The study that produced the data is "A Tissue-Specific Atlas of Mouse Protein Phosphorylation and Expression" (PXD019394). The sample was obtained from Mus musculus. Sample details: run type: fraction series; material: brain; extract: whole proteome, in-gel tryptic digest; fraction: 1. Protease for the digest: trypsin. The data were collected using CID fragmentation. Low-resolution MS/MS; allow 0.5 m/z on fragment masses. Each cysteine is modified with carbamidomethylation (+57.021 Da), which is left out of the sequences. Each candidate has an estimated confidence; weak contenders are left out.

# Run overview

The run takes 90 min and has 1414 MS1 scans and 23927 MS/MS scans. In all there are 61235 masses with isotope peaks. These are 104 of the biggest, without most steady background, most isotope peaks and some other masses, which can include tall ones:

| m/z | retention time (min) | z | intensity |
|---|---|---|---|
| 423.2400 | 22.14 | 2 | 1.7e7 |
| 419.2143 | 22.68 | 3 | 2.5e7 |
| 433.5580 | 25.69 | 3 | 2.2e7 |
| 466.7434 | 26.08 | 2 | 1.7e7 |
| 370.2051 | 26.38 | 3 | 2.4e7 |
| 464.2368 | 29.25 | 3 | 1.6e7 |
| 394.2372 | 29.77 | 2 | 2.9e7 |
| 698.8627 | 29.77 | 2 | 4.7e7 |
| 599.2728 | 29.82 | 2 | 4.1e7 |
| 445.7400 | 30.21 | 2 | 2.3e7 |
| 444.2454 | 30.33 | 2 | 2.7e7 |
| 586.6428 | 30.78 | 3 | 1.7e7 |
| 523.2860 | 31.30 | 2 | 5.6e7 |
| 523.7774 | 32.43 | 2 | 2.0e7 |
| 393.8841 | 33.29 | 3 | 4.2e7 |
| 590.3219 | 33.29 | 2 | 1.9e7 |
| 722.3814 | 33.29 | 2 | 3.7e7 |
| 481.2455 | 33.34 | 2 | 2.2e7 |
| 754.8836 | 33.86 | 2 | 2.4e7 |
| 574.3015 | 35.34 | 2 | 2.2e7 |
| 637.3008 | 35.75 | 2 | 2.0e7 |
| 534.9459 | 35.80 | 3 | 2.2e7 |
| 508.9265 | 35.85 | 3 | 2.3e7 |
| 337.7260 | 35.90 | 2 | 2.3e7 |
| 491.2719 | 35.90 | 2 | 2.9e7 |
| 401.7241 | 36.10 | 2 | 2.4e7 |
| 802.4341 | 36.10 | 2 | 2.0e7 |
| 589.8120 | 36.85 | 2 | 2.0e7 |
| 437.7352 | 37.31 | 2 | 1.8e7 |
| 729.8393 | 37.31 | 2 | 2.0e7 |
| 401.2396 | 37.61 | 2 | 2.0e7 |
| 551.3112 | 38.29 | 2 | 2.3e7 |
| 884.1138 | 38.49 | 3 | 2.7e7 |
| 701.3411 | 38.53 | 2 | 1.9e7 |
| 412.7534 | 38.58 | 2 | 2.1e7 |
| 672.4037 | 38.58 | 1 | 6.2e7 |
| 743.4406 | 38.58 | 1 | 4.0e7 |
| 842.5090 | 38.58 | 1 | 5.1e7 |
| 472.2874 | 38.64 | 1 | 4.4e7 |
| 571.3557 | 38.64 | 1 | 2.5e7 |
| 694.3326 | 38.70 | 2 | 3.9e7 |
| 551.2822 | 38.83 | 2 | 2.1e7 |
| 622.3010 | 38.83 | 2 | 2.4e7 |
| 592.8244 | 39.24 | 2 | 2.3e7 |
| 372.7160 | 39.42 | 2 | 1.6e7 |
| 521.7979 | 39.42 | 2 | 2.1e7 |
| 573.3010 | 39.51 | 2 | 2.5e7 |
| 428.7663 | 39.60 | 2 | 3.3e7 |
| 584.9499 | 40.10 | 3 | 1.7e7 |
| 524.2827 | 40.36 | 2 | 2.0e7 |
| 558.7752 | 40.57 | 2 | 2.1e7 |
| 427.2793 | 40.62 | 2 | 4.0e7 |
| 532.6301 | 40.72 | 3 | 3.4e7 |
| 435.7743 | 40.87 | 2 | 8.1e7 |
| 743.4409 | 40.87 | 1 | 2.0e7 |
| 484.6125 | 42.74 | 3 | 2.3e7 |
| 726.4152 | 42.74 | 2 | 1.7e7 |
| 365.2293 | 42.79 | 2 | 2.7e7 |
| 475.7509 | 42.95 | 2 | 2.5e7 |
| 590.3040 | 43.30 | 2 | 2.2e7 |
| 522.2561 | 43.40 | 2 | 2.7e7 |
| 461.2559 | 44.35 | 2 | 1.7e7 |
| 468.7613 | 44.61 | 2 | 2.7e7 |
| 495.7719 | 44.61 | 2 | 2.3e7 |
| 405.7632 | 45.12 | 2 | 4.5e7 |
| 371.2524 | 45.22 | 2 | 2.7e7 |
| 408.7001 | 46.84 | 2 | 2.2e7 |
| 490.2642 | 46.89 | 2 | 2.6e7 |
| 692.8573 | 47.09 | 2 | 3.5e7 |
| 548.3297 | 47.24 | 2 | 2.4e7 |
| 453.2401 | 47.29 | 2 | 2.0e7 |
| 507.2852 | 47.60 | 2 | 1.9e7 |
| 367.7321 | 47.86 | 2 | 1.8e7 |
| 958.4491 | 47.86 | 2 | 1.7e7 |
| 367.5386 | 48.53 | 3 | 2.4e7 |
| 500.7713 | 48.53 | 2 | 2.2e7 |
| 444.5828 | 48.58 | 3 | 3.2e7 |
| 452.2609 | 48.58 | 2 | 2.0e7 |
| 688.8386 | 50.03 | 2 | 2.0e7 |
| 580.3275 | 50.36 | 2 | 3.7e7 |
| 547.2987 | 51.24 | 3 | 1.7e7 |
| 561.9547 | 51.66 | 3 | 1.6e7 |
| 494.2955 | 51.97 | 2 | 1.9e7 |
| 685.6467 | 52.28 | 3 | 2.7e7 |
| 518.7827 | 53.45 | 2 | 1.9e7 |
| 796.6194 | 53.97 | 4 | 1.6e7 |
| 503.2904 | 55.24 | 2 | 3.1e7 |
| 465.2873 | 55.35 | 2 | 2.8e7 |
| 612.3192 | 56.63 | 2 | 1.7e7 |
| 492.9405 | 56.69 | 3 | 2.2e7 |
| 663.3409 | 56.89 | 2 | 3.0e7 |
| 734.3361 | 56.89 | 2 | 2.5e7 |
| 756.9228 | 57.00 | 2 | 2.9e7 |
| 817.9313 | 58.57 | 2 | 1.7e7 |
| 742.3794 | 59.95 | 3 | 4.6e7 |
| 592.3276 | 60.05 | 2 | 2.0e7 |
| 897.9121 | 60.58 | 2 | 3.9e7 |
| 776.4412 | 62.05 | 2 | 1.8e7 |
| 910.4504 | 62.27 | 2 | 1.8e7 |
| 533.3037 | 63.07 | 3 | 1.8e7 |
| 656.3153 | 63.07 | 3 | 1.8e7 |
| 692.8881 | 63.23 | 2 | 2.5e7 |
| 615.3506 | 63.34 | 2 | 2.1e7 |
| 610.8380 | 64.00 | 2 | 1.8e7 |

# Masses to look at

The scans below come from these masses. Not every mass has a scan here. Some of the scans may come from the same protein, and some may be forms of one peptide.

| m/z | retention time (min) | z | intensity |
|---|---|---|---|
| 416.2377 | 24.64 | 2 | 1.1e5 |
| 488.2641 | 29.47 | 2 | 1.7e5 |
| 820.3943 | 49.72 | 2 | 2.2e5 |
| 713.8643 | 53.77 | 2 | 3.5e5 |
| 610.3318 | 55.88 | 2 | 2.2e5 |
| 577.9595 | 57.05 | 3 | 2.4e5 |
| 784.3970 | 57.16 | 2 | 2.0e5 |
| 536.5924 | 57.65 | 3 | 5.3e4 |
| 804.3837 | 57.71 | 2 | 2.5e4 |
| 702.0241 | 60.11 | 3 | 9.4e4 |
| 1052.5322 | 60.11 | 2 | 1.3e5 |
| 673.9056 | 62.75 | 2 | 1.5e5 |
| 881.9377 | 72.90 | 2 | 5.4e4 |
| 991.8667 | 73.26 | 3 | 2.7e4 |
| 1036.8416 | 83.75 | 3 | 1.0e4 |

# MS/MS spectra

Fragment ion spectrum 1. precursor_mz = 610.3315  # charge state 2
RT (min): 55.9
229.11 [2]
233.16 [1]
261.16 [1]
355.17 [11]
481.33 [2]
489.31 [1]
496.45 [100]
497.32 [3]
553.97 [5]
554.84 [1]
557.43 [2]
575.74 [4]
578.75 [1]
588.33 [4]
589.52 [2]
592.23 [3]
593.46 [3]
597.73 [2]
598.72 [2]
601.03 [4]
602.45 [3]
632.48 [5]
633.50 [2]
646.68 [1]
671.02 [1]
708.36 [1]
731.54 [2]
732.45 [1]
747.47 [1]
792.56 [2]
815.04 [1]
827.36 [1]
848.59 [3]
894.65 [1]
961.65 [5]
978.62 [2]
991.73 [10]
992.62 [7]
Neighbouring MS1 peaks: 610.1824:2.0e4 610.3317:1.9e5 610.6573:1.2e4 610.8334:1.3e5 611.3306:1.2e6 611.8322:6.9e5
Proposed peptide: IDPYVGDISLK
Probability: 0.99
Peak annotations: 496.45: y(9) 2+, 991.73: y(9), 992.62: y(9) isotope, 553.97: y(10) 2+, 632.48: y(6), 588.33: b(5), 229.11: b(2), 731.54: y(7), 589.52: b(5) isotope, 633.50: y(6) isotope

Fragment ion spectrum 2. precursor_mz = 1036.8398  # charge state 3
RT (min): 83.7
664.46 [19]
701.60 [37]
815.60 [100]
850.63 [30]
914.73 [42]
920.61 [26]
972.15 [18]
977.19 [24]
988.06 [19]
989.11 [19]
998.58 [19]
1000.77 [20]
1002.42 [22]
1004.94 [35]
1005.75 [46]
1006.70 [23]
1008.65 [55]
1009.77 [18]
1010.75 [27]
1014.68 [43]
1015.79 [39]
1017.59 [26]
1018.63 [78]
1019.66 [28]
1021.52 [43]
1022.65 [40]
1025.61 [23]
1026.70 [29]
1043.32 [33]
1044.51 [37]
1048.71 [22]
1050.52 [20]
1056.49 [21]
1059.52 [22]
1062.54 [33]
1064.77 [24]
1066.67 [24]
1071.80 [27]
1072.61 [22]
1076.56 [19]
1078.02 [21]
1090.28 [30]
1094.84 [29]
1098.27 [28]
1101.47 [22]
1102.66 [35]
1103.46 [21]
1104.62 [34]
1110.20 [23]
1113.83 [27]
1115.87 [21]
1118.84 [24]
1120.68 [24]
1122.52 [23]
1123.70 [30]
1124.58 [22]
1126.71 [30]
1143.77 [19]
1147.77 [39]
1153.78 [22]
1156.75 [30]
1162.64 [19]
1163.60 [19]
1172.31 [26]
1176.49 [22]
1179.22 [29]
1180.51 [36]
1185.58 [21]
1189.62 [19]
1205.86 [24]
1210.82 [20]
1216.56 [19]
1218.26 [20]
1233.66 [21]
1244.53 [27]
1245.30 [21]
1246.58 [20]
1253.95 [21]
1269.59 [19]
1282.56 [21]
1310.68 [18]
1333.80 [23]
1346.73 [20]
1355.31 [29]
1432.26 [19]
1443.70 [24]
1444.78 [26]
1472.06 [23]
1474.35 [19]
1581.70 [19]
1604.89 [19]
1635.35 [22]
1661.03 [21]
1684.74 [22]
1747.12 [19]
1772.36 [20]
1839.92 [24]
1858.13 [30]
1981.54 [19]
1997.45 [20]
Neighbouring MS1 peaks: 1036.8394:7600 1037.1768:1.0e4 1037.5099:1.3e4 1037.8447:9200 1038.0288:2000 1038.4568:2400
Proposed peptide: NADVTYSVDSTEDLAEEIIEVNPTTGVVK
Probability: 0.99
Peak annotations: 815.60: y(8), 914.73: y(9), 1147.77: b(21) 2+, 701.60: y(7), 850.63: b(8), 1156.75: y(11), 1355.31: y(25) 2+, 1026.70: y(10)-NH3, 1098.27: b(20) 2+, 920.61: b(17) 2+, 977.19: b(18) 2+, 1839.92: b(17), 1153.78: b(11), 1282.56: b(12), 1581.70: b(15), 664.46: b(6), 1432.26: b(27) 2+

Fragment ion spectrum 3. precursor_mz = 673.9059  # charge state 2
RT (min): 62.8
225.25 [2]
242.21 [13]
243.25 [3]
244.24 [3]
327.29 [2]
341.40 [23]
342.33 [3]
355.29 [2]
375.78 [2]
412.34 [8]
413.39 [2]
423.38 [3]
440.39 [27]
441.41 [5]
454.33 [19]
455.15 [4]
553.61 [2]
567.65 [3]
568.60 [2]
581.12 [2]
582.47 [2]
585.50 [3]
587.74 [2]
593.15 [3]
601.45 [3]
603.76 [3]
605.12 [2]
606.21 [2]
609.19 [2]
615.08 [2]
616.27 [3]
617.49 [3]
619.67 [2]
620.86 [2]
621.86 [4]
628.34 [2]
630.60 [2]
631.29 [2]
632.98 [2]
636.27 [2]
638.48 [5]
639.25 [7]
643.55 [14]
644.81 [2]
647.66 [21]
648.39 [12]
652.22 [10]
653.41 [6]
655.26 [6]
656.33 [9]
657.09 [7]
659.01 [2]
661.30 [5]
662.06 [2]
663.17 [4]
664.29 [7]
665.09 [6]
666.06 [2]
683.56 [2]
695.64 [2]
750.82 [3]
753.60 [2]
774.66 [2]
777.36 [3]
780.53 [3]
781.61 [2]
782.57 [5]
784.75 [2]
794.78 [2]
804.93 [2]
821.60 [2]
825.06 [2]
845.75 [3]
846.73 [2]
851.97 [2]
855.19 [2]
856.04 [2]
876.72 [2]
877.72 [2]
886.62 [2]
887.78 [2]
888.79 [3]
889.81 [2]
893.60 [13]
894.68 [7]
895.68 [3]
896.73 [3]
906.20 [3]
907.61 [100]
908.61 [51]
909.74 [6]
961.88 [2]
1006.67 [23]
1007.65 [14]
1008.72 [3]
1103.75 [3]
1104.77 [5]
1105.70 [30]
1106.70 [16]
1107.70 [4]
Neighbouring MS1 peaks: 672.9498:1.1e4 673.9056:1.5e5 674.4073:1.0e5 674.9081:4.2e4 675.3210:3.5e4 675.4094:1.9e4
Proposed peptide: LQVVPNEIPLPK
Probability: 0.99
Peak annotations: 907.61: y(8), 908.61: y(8) isotope, 1105.70: y(10), 440.39: b(4), 341.40: b(3), 1006.67: y(9), 454.33: y(4), 1106.70: y(10) isotope, 1007.65: y(9) isotope, 242.21: b(2), 893.60: b(8), 412.34: a(4), 894.68: b(8) isotope, 441.41: b(4) isotope, 455.15: y(4) isotope, 780.53: b(7), 244.24: y(2), 423.38: b(4)-NH3, 1103.75: b(10), 781.61: b(7) isotope

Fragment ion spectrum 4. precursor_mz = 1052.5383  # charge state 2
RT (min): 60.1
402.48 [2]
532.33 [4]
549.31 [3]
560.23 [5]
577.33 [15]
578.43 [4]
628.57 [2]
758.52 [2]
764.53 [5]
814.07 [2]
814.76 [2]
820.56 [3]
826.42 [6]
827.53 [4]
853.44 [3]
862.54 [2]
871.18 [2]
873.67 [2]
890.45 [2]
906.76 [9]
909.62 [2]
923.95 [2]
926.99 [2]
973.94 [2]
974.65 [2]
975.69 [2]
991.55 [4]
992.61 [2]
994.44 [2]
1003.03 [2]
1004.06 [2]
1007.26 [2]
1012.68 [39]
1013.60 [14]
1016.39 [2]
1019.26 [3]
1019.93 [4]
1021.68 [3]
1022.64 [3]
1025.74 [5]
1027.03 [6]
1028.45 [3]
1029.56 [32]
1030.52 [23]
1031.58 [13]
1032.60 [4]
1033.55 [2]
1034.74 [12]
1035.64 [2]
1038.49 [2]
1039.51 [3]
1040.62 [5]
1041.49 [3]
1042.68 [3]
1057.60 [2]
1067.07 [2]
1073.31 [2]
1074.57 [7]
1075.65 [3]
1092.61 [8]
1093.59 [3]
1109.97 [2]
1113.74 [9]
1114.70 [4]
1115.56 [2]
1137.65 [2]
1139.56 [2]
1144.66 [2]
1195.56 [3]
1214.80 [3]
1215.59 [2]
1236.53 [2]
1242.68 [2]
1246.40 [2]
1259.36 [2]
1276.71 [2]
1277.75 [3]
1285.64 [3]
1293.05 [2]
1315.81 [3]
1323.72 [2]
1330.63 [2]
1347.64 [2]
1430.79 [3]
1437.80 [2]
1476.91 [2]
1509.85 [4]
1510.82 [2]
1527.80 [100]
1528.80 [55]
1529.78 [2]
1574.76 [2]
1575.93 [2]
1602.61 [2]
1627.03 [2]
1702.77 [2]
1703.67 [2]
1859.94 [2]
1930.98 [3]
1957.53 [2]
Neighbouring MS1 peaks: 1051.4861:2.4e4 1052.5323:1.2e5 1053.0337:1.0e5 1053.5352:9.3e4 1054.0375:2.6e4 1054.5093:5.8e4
Proposed peptide: YEANVPDTTTPGTELLQVR
Probability: 0.90
Peak annotations: 1527.80: y(14), 1528.80: y(14) isotope, 1012.68: y(9), 577.33: b(5), 1013.60: y(9) isotope, 906.76: y(17) 2+, 1113.74: y(10), 1092.61: b(10), 1074.57: b(10)-H2O, 764.53: y(14) 2+, 560.23: b(5)-NH3, 1509.85: y(14)-H2O, 1114.70: y(10) isotope, 991.55: b(9), 578.43: b(5) isotope, 1093.59: b(10) isotope, 1315.81: y(12), 1430.79: y(13), 1214.80: y(11), 549.31: a(5), 628.57: y(5), 402.48: y(3), 871.18: y(16) 2+, 1330.63: b(13)-NH3, 1347.64: b(13), 992.61: b(9) isotope

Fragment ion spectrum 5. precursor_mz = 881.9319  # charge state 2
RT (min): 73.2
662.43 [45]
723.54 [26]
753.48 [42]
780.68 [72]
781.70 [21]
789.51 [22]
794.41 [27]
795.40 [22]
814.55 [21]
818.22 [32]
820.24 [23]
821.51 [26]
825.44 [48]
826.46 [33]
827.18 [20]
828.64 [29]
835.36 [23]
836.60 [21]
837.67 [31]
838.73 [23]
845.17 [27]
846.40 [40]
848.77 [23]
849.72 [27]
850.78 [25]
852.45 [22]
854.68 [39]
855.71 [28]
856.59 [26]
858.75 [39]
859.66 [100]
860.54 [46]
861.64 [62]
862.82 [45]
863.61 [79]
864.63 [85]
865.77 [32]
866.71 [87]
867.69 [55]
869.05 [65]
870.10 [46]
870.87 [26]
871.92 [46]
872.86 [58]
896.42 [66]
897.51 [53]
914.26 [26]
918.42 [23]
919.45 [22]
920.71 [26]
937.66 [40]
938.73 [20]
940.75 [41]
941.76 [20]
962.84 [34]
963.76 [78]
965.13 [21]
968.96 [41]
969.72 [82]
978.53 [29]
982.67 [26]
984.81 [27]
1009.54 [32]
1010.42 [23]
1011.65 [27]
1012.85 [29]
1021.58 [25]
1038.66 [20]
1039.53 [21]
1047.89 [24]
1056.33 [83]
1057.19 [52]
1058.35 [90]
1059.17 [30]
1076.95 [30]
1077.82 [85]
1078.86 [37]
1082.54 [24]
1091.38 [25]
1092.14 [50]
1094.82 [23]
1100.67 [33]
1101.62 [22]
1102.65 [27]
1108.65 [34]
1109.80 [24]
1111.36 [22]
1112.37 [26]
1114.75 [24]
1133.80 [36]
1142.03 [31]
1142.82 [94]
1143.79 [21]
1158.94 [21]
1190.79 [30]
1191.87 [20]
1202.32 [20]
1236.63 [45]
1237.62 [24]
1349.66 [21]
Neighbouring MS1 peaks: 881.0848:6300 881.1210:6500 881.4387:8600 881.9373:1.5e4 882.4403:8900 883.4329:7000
Proposed peptide: DSPIIQVLAYDADEGR via the M+1 peak
Probability: 0.90
Peak annotations: 780.68: y(14) 2+, 896.42: y(8), 872.86: p-H2O 2+, 825.44: y(7), 662.43: y(6), 1236.63: y(11), 753.48: b(7), 937.66: b(9), 1108.65: y(10), 1100.67: b(10), 1009.54: y(9), 1237.62: y(11) isotope, 1109.80: y(10) isotope, 1010.42: y(9) isotope, 1101.62: b(10) isotope, 1349.66: y(12), 938.73: b(9) isotope

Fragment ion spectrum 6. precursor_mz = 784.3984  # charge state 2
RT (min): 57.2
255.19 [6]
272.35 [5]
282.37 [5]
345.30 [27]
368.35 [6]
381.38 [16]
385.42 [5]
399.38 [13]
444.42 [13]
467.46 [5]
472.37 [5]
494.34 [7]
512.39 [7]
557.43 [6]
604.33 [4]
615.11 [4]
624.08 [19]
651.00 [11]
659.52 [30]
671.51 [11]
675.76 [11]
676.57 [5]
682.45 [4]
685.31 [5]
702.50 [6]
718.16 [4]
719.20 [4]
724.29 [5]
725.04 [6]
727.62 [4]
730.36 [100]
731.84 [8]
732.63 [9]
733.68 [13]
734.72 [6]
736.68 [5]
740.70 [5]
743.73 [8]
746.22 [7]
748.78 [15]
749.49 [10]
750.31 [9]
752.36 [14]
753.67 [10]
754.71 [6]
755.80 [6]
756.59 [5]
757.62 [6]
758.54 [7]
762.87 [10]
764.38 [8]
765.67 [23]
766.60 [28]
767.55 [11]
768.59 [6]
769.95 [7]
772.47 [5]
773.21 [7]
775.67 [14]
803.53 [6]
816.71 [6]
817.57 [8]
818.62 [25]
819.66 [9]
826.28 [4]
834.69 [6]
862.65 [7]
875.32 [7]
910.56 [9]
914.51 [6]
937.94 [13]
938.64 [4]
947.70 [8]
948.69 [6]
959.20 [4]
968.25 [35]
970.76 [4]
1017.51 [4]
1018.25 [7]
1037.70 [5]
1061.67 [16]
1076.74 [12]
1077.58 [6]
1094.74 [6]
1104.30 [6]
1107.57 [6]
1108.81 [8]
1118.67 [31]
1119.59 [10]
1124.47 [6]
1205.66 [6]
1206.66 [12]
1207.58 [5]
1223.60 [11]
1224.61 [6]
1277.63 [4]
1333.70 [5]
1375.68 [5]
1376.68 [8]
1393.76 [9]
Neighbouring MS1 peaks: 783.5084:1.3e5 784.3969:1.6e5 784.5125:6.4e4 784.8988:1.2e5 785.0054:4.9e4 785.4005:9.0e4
Proposed peptide: SYAQGNEFNLVAVR
Probability: 0.99
Peak annotations: 1118.67: y(10), 659.52: y(12) 2+, 345.30: y(3), 818.62: y(7), 624.08: y(11) 2+, 1061.67: y(9), 775.67: p-H2O 2+, 444.42: y(4), 1206.66: b(11)-NH3, 671.51: y(6), 1223.60: b(11), 1119.59: y(10) isotope, 819.66: y(7) isotope, 1393.76: b(13), 947.70: y(8), 1376.68: b(13)-NH3, 557.43: y(5), 948.69: y(8) isotope, 1107.57: b(10)-NH3, 1205.66: b(11)-H2O, 1224.61: b(11) isotope, 1207.58: b(11)-NH3 isotope, 1375.68: b(13)-H2O, 1277.63: b(12)-NH3, 604.33: b(6)-NH3

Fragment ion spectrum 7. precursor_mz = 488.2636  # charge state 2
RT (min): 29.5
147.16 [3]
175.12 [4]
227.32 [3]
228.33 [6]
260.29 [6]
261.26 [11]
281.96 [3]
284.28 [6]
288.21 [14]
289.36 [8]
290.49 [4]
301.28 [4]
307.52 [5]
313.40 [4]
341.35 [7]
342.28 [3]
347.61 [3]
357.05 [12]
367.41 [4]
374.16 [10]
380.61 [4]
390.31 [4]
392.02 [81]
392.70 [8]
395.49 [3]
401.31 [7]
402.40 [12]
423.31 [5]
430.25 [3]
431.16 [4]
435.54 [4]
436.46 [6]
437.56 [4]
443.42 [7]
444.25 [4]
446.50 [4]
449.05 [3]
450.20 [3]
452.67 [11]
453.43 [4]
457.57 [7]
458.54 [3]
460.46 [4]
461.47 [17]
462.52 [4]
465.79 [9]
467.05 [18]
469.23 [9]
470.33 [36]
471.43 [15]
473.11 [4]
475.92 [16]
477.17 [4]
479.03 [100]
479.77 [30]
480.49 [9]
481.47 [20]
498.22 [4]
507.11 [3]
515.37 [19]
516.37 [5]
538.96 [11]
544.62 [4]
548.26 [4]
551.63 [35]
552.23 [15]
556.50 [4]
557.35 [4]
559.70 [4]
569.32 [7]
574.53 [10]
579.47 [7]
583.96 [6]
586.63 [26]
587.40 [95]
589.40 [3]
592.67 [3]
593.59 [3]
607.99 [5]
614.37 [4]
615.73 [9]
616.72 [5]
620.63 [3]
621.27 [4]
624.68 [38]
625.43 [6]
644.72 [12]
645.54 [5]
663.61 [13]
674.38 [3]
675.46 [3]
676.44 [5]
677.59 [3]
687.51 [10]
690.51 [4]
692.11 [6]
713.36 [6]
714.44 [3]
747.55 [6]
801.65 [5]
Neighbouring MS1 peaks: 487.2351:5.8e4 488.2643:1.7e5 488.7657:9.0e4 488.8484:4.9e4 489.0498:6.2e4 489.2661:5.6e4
Proposed peptide: SSNTALLNR
Probability: 0.99
Peak annotations: 479.03: p-H2O 2+, 586.63: y(5), 515.37: y(4), 461.47: b(5), 402.40: y(3), 261.26: a(3), 574.53: b(6), 687.51: b(7) or y(6), 289.36: b(3) or y(2), 443.42: b(5)-H2O, 516.37: y(4) isotope, 390.31: b(4), 556.50: b(6)-H2O, 462.52: b(5) isotope

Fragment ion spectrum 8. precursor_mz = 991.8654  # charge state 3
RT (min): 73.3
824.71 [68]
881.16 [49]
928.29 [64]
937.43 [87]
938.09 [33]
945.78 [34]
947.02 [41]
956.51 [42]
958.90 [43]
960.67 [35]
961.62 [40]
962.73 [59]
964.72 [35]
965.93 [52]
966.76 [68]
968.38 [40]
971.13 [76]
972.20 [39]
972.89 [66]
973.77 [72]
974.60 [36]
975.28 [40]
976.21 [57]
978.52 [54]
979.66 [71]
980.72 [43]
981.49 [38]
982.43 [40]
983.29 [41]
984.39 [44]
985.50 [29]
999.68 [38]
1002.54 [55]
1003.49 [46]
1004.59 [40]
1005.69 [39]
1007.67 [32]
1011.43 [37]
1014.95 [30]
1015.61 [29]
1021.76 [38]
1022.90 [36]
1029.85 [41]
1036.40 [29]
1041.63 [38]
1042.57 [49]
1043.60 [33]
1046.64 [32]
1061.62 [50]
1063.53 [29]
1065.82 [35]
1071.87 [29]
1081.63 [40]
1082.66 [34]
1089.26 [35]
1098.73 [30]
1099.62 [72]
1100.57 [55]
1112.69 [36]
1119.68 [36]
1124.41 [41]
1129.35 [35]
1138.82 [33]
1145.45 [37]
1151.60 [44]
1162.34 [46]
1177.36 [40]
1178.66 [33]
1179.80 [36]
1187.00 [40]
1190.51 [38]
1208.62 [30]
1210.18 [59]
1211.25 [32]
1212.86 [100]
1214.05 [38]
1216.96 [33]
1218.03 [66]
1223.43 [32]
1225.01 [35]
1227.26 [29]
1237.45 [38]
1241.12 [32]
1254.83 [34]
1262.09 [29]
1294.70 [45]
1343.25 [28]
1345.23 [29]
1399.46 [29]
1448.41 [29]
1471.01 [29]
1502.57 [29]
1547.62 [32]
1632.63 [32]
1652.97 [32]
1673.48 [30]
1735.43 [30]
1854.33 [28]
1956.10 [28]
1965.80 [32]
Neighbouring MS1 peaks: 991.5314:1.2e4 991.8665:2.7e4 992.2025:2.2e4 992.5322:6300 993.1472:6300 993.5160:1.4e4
Proposed peptide: STFVGHISEAAPLHSLILGEDNSPLVIR via the M+1 peak
Probability: 0.65
Peak annotations: 1212.86: y(11), 937.43: y(17) 2+ or b(18) 2+, 1099.62: y(10), 824.71: b(16) 2+, 972.89: y(18) 2+, 881.16: b(17) 2+, 1042.57: y(9), 1237.45: b(24) 2+, 1214.05: y(11) isotope, 1145.45: b(22) 2+, 1043.60: y(9) isotope, 1241.12: y(23) 2+, 1063.53: y(20)-H2O 2+, 1343.25: b(26) 2+

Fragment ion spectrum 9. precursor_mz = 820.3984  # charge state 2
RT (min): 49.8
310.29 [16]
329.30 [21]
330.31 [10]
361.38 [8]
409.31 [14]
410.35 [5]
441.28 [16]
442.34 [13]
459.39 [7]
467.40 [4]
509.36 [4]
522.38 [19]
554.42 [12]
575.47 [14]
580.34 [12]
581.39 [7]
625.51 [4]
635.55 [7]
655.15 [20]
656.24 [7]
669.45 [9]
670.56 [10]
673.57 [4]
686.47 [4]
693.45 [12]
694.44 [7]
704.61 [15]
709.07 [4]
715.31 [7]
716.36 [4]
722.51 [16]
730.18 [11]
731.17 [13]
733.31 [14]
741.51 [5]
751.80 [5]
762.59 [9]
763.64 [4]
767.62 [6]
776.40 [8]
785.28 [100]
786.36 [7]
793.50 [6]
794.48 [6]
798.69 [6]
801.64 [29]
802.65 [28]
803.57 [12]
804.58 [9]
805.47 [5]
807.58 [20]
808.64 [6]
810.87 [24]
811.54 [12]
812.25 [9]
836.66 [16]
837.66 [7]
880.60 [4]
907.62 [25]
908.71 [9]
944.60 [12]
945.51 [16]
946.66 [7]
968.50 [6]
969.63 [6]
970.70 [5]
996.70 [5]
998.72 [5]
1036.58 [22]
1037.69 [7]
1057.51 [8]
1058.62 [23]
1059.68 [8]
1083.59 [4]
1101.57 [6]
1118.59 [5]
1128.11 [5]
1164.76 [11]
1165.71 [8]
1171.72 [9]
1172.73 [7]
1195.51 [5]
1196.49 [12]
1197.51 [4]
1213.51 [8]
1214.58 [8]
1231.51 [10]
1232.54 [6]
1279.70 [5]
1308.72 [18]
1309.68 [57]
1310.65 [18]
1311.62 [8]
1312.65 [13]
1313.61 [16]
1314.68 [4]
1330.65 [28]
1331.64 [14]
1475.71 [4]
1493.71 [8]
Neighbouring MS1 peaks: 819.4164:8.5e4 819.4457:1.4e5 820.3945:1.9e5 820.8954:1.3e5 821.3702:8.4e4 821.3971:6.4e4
Proposed peptide: ASDSDQEANSLLVYK
Probability: 0.90
Peak annotations: 785.28: y(14) 2+, 1330.65: b(13), 907.62: y(8), 1036.58: y(9), 522.38: y(4), 310.29: y(2), 722.51: y(6), 836.66: y(7), 1313.61: b(13)-NH3, 1331.64: b(13) isotope, 409.31: y(3), 733.31: b(7), 1312.65: b(13)-H2O, 811.54: p-H2O 2+, 1164.76: y(10), 1231.51: b(12), 908.71: y(8) isotope, 1213.51: b(12)-H2O, 1165.71: y(10) isotope, 1493.71: b(14), 635.55: y(5), 715.31: b(7)-H2O, 1037.69: y(9) isotope, 837.66: y(7) isotope, 1232.54: b(12) isotope, 1101.57: b(11)-NH3, 410.35: y(3) isotope, 741.51: y(13) 2+, 1279.70: y(11), 1118.59: b(11), 1314.68: b(13)-NH3 isotope, 1475.71: b(14)-H2O

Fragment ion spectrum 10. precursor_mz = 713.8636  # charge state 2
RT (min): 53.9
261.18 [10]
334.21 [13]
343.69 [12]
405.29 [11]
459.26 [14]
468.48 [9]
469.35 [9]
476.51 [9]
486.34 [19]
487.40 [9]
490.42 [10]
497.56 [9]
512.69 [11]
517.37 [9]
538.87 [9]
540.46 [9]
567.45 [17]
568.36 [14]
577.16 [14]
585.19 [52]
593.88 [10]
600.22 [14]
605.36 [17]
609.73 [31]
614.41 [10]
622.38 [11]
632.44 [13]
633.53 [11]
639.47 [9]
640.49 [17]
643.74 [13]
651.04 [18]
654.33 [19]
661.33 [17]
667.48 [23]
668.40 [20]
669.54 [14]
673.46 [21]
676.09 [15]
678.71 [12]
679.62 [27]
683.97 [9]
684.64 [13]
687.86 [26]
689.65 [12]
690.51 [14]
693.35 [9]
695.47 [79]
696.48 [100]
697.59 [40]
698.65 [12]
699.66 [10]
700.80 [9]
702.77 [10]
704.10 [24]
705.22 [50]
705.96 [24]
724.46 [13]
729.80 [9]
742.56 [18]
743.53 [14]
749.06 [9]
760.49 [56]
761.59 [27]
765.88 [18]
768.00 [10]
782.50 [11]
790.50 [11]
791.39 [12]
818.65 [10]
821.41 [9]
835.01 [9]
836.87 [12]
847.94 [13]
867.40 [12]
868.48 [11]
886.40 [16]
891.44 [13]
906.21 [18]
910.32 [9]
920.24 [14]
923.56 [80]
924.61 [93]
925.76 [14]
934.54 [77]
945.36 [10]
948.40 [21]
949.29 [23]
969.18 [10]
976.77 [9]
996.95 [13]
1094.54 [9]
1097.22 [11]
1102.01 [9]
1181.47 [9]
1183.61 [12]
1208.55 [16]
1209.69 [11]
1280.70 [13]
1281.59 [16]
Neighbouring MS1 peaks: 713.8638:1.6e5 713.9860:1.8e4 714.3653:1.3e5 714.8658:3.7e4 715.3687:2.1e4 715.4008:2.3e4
Proposed peptide: AFDGLYQDTAVVK
Probability: 0.99
Peak annotations: 923.56: y(8), 760.49: y(7), 705.22: p-H2O 2+, 761.59: y(7) isotope, 667.48: b(6), 486.34: b(5)-H2O, 1208.55: y(11), 1280.70: b(12), 334.21: b(3), 632.44: y(6), 1209.69: y(11) isotope, 1181.47: b(11), 910.32: b(8), 517.37: y(5)

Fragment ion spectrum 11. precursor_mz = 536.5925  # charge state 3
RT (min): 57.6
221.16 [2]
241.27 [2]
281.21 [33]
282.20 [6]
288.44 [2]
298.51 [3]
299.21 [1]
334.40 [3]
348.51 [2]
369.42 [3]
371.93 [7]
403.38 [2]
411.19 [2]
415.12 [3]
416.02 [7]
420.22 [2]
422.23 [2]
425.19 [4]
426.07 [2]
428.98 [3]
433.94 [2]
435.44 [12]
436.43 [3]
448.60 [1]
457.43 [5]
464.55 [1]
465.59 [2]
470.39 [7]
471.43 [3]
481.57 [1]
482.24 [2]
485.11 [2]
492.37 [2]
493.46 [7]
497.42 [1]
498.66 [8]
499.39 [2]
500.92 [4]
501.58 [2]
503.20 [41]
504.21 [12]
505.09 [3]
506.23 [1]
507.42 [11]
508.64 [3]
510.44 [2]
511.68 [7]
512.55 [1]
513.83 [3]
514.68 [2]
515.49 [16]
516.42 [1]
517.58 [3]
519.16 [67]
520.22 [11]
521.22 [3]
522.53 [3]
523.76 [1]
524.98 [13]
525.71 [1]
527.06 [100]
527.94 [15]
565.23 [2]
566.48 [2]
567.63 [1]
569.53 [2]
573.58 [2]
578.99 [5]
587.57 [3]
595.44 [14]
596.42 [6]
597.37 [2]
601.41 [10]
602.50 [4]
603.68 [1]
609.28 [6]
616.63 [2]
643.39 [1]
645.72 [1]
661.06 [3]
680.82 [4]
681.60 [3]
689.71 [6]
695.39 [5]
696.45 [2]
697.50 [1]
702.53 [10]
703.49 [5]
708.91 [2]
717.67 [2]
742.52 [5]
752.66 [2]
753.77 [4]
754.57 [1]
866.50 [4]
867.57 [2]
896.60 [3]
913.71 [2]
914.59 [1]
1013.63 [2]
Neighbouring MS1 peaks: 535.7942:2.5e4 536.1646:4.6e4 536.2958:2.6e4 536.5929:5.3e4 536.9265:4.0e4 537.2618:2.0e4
Proposed peptide: TEEHVVGNFCFLR
Probability: 0.99
Peak annotations: 503.20: y(12) 3+, 595.44: y(4), 435.44: y(3), 457.43: y(7) 2+, 742.52: y(5), 695.39: b(6), 866.50: b(8), 587.57: b(10) 2+, 428.98: y(6) 2+, 661.06: b(11) 2+, 436.43: y(3) isotope, 288.44: y(2), 867.57: b(8) isotope, 696.45: b(6) isotope

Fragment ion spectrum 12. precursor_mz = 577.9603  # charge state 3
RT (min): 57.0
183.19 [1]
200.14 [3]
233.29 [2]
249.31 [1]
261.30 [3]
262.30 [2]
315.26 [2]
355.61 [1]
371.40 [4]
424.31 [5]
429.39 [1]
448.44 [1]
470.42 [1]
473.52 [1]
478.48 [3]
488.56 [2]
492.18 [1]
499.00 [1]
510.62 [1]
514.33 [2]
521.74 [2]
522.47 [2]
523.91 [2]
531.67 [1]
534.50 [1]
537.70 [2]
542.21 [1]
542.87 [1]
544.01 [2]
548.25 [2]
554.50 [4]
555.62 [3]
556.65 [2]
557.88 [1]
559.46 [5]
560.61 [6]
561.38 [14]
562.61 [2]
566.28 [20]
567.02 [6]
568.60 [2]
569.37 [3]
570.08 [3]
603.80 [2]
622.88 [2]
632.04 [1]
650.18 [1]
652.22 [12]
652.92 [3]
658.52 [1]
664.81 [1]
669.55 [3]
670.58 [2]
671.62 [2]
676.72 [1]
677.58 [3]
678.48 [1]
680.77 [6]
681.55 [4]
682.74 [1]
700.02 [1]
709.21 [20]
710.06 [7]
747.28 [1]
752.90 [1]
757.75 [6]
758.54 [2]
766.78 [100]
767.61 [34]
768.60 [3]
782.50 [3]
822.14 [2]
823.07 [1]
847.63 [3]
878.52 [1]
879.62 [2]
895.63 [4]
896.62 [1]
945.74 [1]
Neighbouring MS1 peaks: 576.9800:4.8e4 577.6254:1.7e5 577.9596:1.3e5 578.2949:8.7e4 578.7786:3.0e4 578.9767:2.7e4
Proposed peptide: AQDGGPPHWDSLVPVR via the M+1 peak
Probability: 0.98
Peak annotations: 766.78: y(14) 2+, 709.21: y(13) 2+, 652.22: y(11) 2+, 200.14: b(2)

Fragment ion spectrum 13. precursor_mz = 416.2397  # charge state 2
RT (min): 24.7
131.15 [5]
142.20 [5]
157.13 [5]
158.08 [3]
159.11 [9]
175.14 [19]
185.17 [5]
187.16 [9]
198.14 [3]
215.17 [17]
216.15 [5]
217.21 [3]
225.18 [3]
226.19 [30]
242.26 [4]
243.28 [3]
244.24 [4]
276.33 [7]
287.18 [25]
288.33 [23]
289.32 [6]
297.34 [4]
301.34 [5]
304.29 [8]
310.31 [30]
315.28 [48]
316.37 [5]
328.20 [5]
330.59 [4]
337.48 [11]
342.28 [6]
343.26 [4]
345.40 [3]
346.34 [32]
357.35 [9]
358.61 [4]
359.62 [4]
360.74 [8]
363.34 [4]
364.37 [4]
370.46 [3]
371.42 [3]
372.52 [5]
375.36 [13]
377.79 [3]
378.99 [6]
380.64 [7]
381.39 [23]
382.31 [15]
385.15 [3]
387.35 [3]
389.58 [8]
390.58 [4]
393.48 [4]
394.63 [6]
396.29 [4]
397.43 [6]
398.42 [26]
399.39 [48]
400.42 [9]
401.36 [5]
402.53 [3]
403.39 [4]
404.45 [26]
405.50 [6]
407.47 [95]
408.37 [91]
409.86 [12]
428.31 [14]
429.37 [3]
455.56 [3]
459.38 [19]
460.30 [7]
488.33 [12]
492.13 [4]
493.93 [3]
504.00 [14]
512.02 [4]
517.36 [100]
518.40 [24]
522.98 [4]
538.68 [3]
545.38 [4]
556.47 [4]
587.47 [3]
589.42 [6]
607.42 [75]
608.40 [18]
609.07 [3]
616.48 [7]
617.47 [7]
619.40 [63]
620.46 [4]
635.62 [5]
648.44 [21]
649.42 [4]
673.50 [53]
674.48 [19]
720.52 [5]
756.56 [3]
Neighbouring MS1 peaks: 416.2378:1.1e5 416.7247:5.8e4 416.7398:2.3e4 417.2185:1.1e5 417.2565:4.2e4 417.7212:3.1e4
Proposed peptide: SAGVLQTR
Probability: 0.99
Peak annotations: 517.36: y(4), 407.47: p-H2O 2+, 673.50: y(6), 315.28: b(4), 518.40: y(4) isotope, 175.14: y(1), 674.48: y(6) isotope, 428.31: b(5), 337.48: y(6) 2+, 159.11: b(2), 616.48: y(5), 276.33: y(2), 131.15: a(2), 157.13: y(1)-H2O, 556.47: b(6), 429.37: b(5) isotope, 198.14: b(3)-H2O

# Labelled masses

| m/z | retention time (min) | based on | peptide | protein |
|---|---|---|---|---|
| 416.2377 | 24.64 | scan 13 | SAGVLQTR | Fat2 |
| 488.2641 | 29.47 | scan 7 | SSNTALLNR | Fat2 |
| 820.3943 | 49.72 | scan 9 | ASDSDQEANSLLVYK | Fat2 |
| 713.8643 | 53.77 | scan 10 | AFDGLYQDTAVVK | Fat2 |
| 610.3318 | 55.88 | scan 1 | IDPYVGDISLK | Fat2 |
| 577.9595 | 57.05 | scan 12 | AQDGGPPHWDSLVPVR via the M+1 peak | Fat2 |
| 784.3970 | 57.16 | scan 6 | SYAQGNEFNLVAVR | Fat2 |
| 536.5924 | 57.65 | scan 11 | TEEHVVGNFCFLR | Fat2 |
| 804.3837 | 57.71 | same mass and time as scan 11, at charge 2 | TEEHVVGNFCFLR | Fat2 |
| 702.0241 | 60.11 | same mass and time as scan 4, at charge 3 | YEANVPDTTTPGTELLQVR | Fat2 |
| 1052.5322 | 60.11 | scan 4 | YEANVPDTTTPGTELLQVR | Fat2 |
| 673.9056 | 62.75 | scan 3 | LQVVPNEIPLPK | Fat2 |
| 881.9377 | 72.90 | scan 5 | DSPIIQVLAYDADEGR via the M+1 peak | Fat2 |
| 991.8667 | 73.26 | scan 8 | STFVGHISEAAPLHSLILGEDNSPLVIR via the M+1 peak (uncertain) | Fat2, if the peptide is right |
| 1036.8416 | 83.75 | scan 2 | NADVTYSVDSTEDLAEEIIEVNPTTGVVK | Fat2 |

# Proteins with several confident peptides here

- Scans 1, 2, 3, 4, 5, 6, 7, 9, 10, 11, 12 and 13: 12 peptides of Protocadherin Fat 2 (Fat2, Q5F226). These scans cover residues 84-96, 101-109, 305-318, 1560-1578, 1789-1803, 1943-1955, 2017-2024, 2118-2128, 2601-2645 and 2664-2691 of its 4351 residues. Scan 8 may belong here too.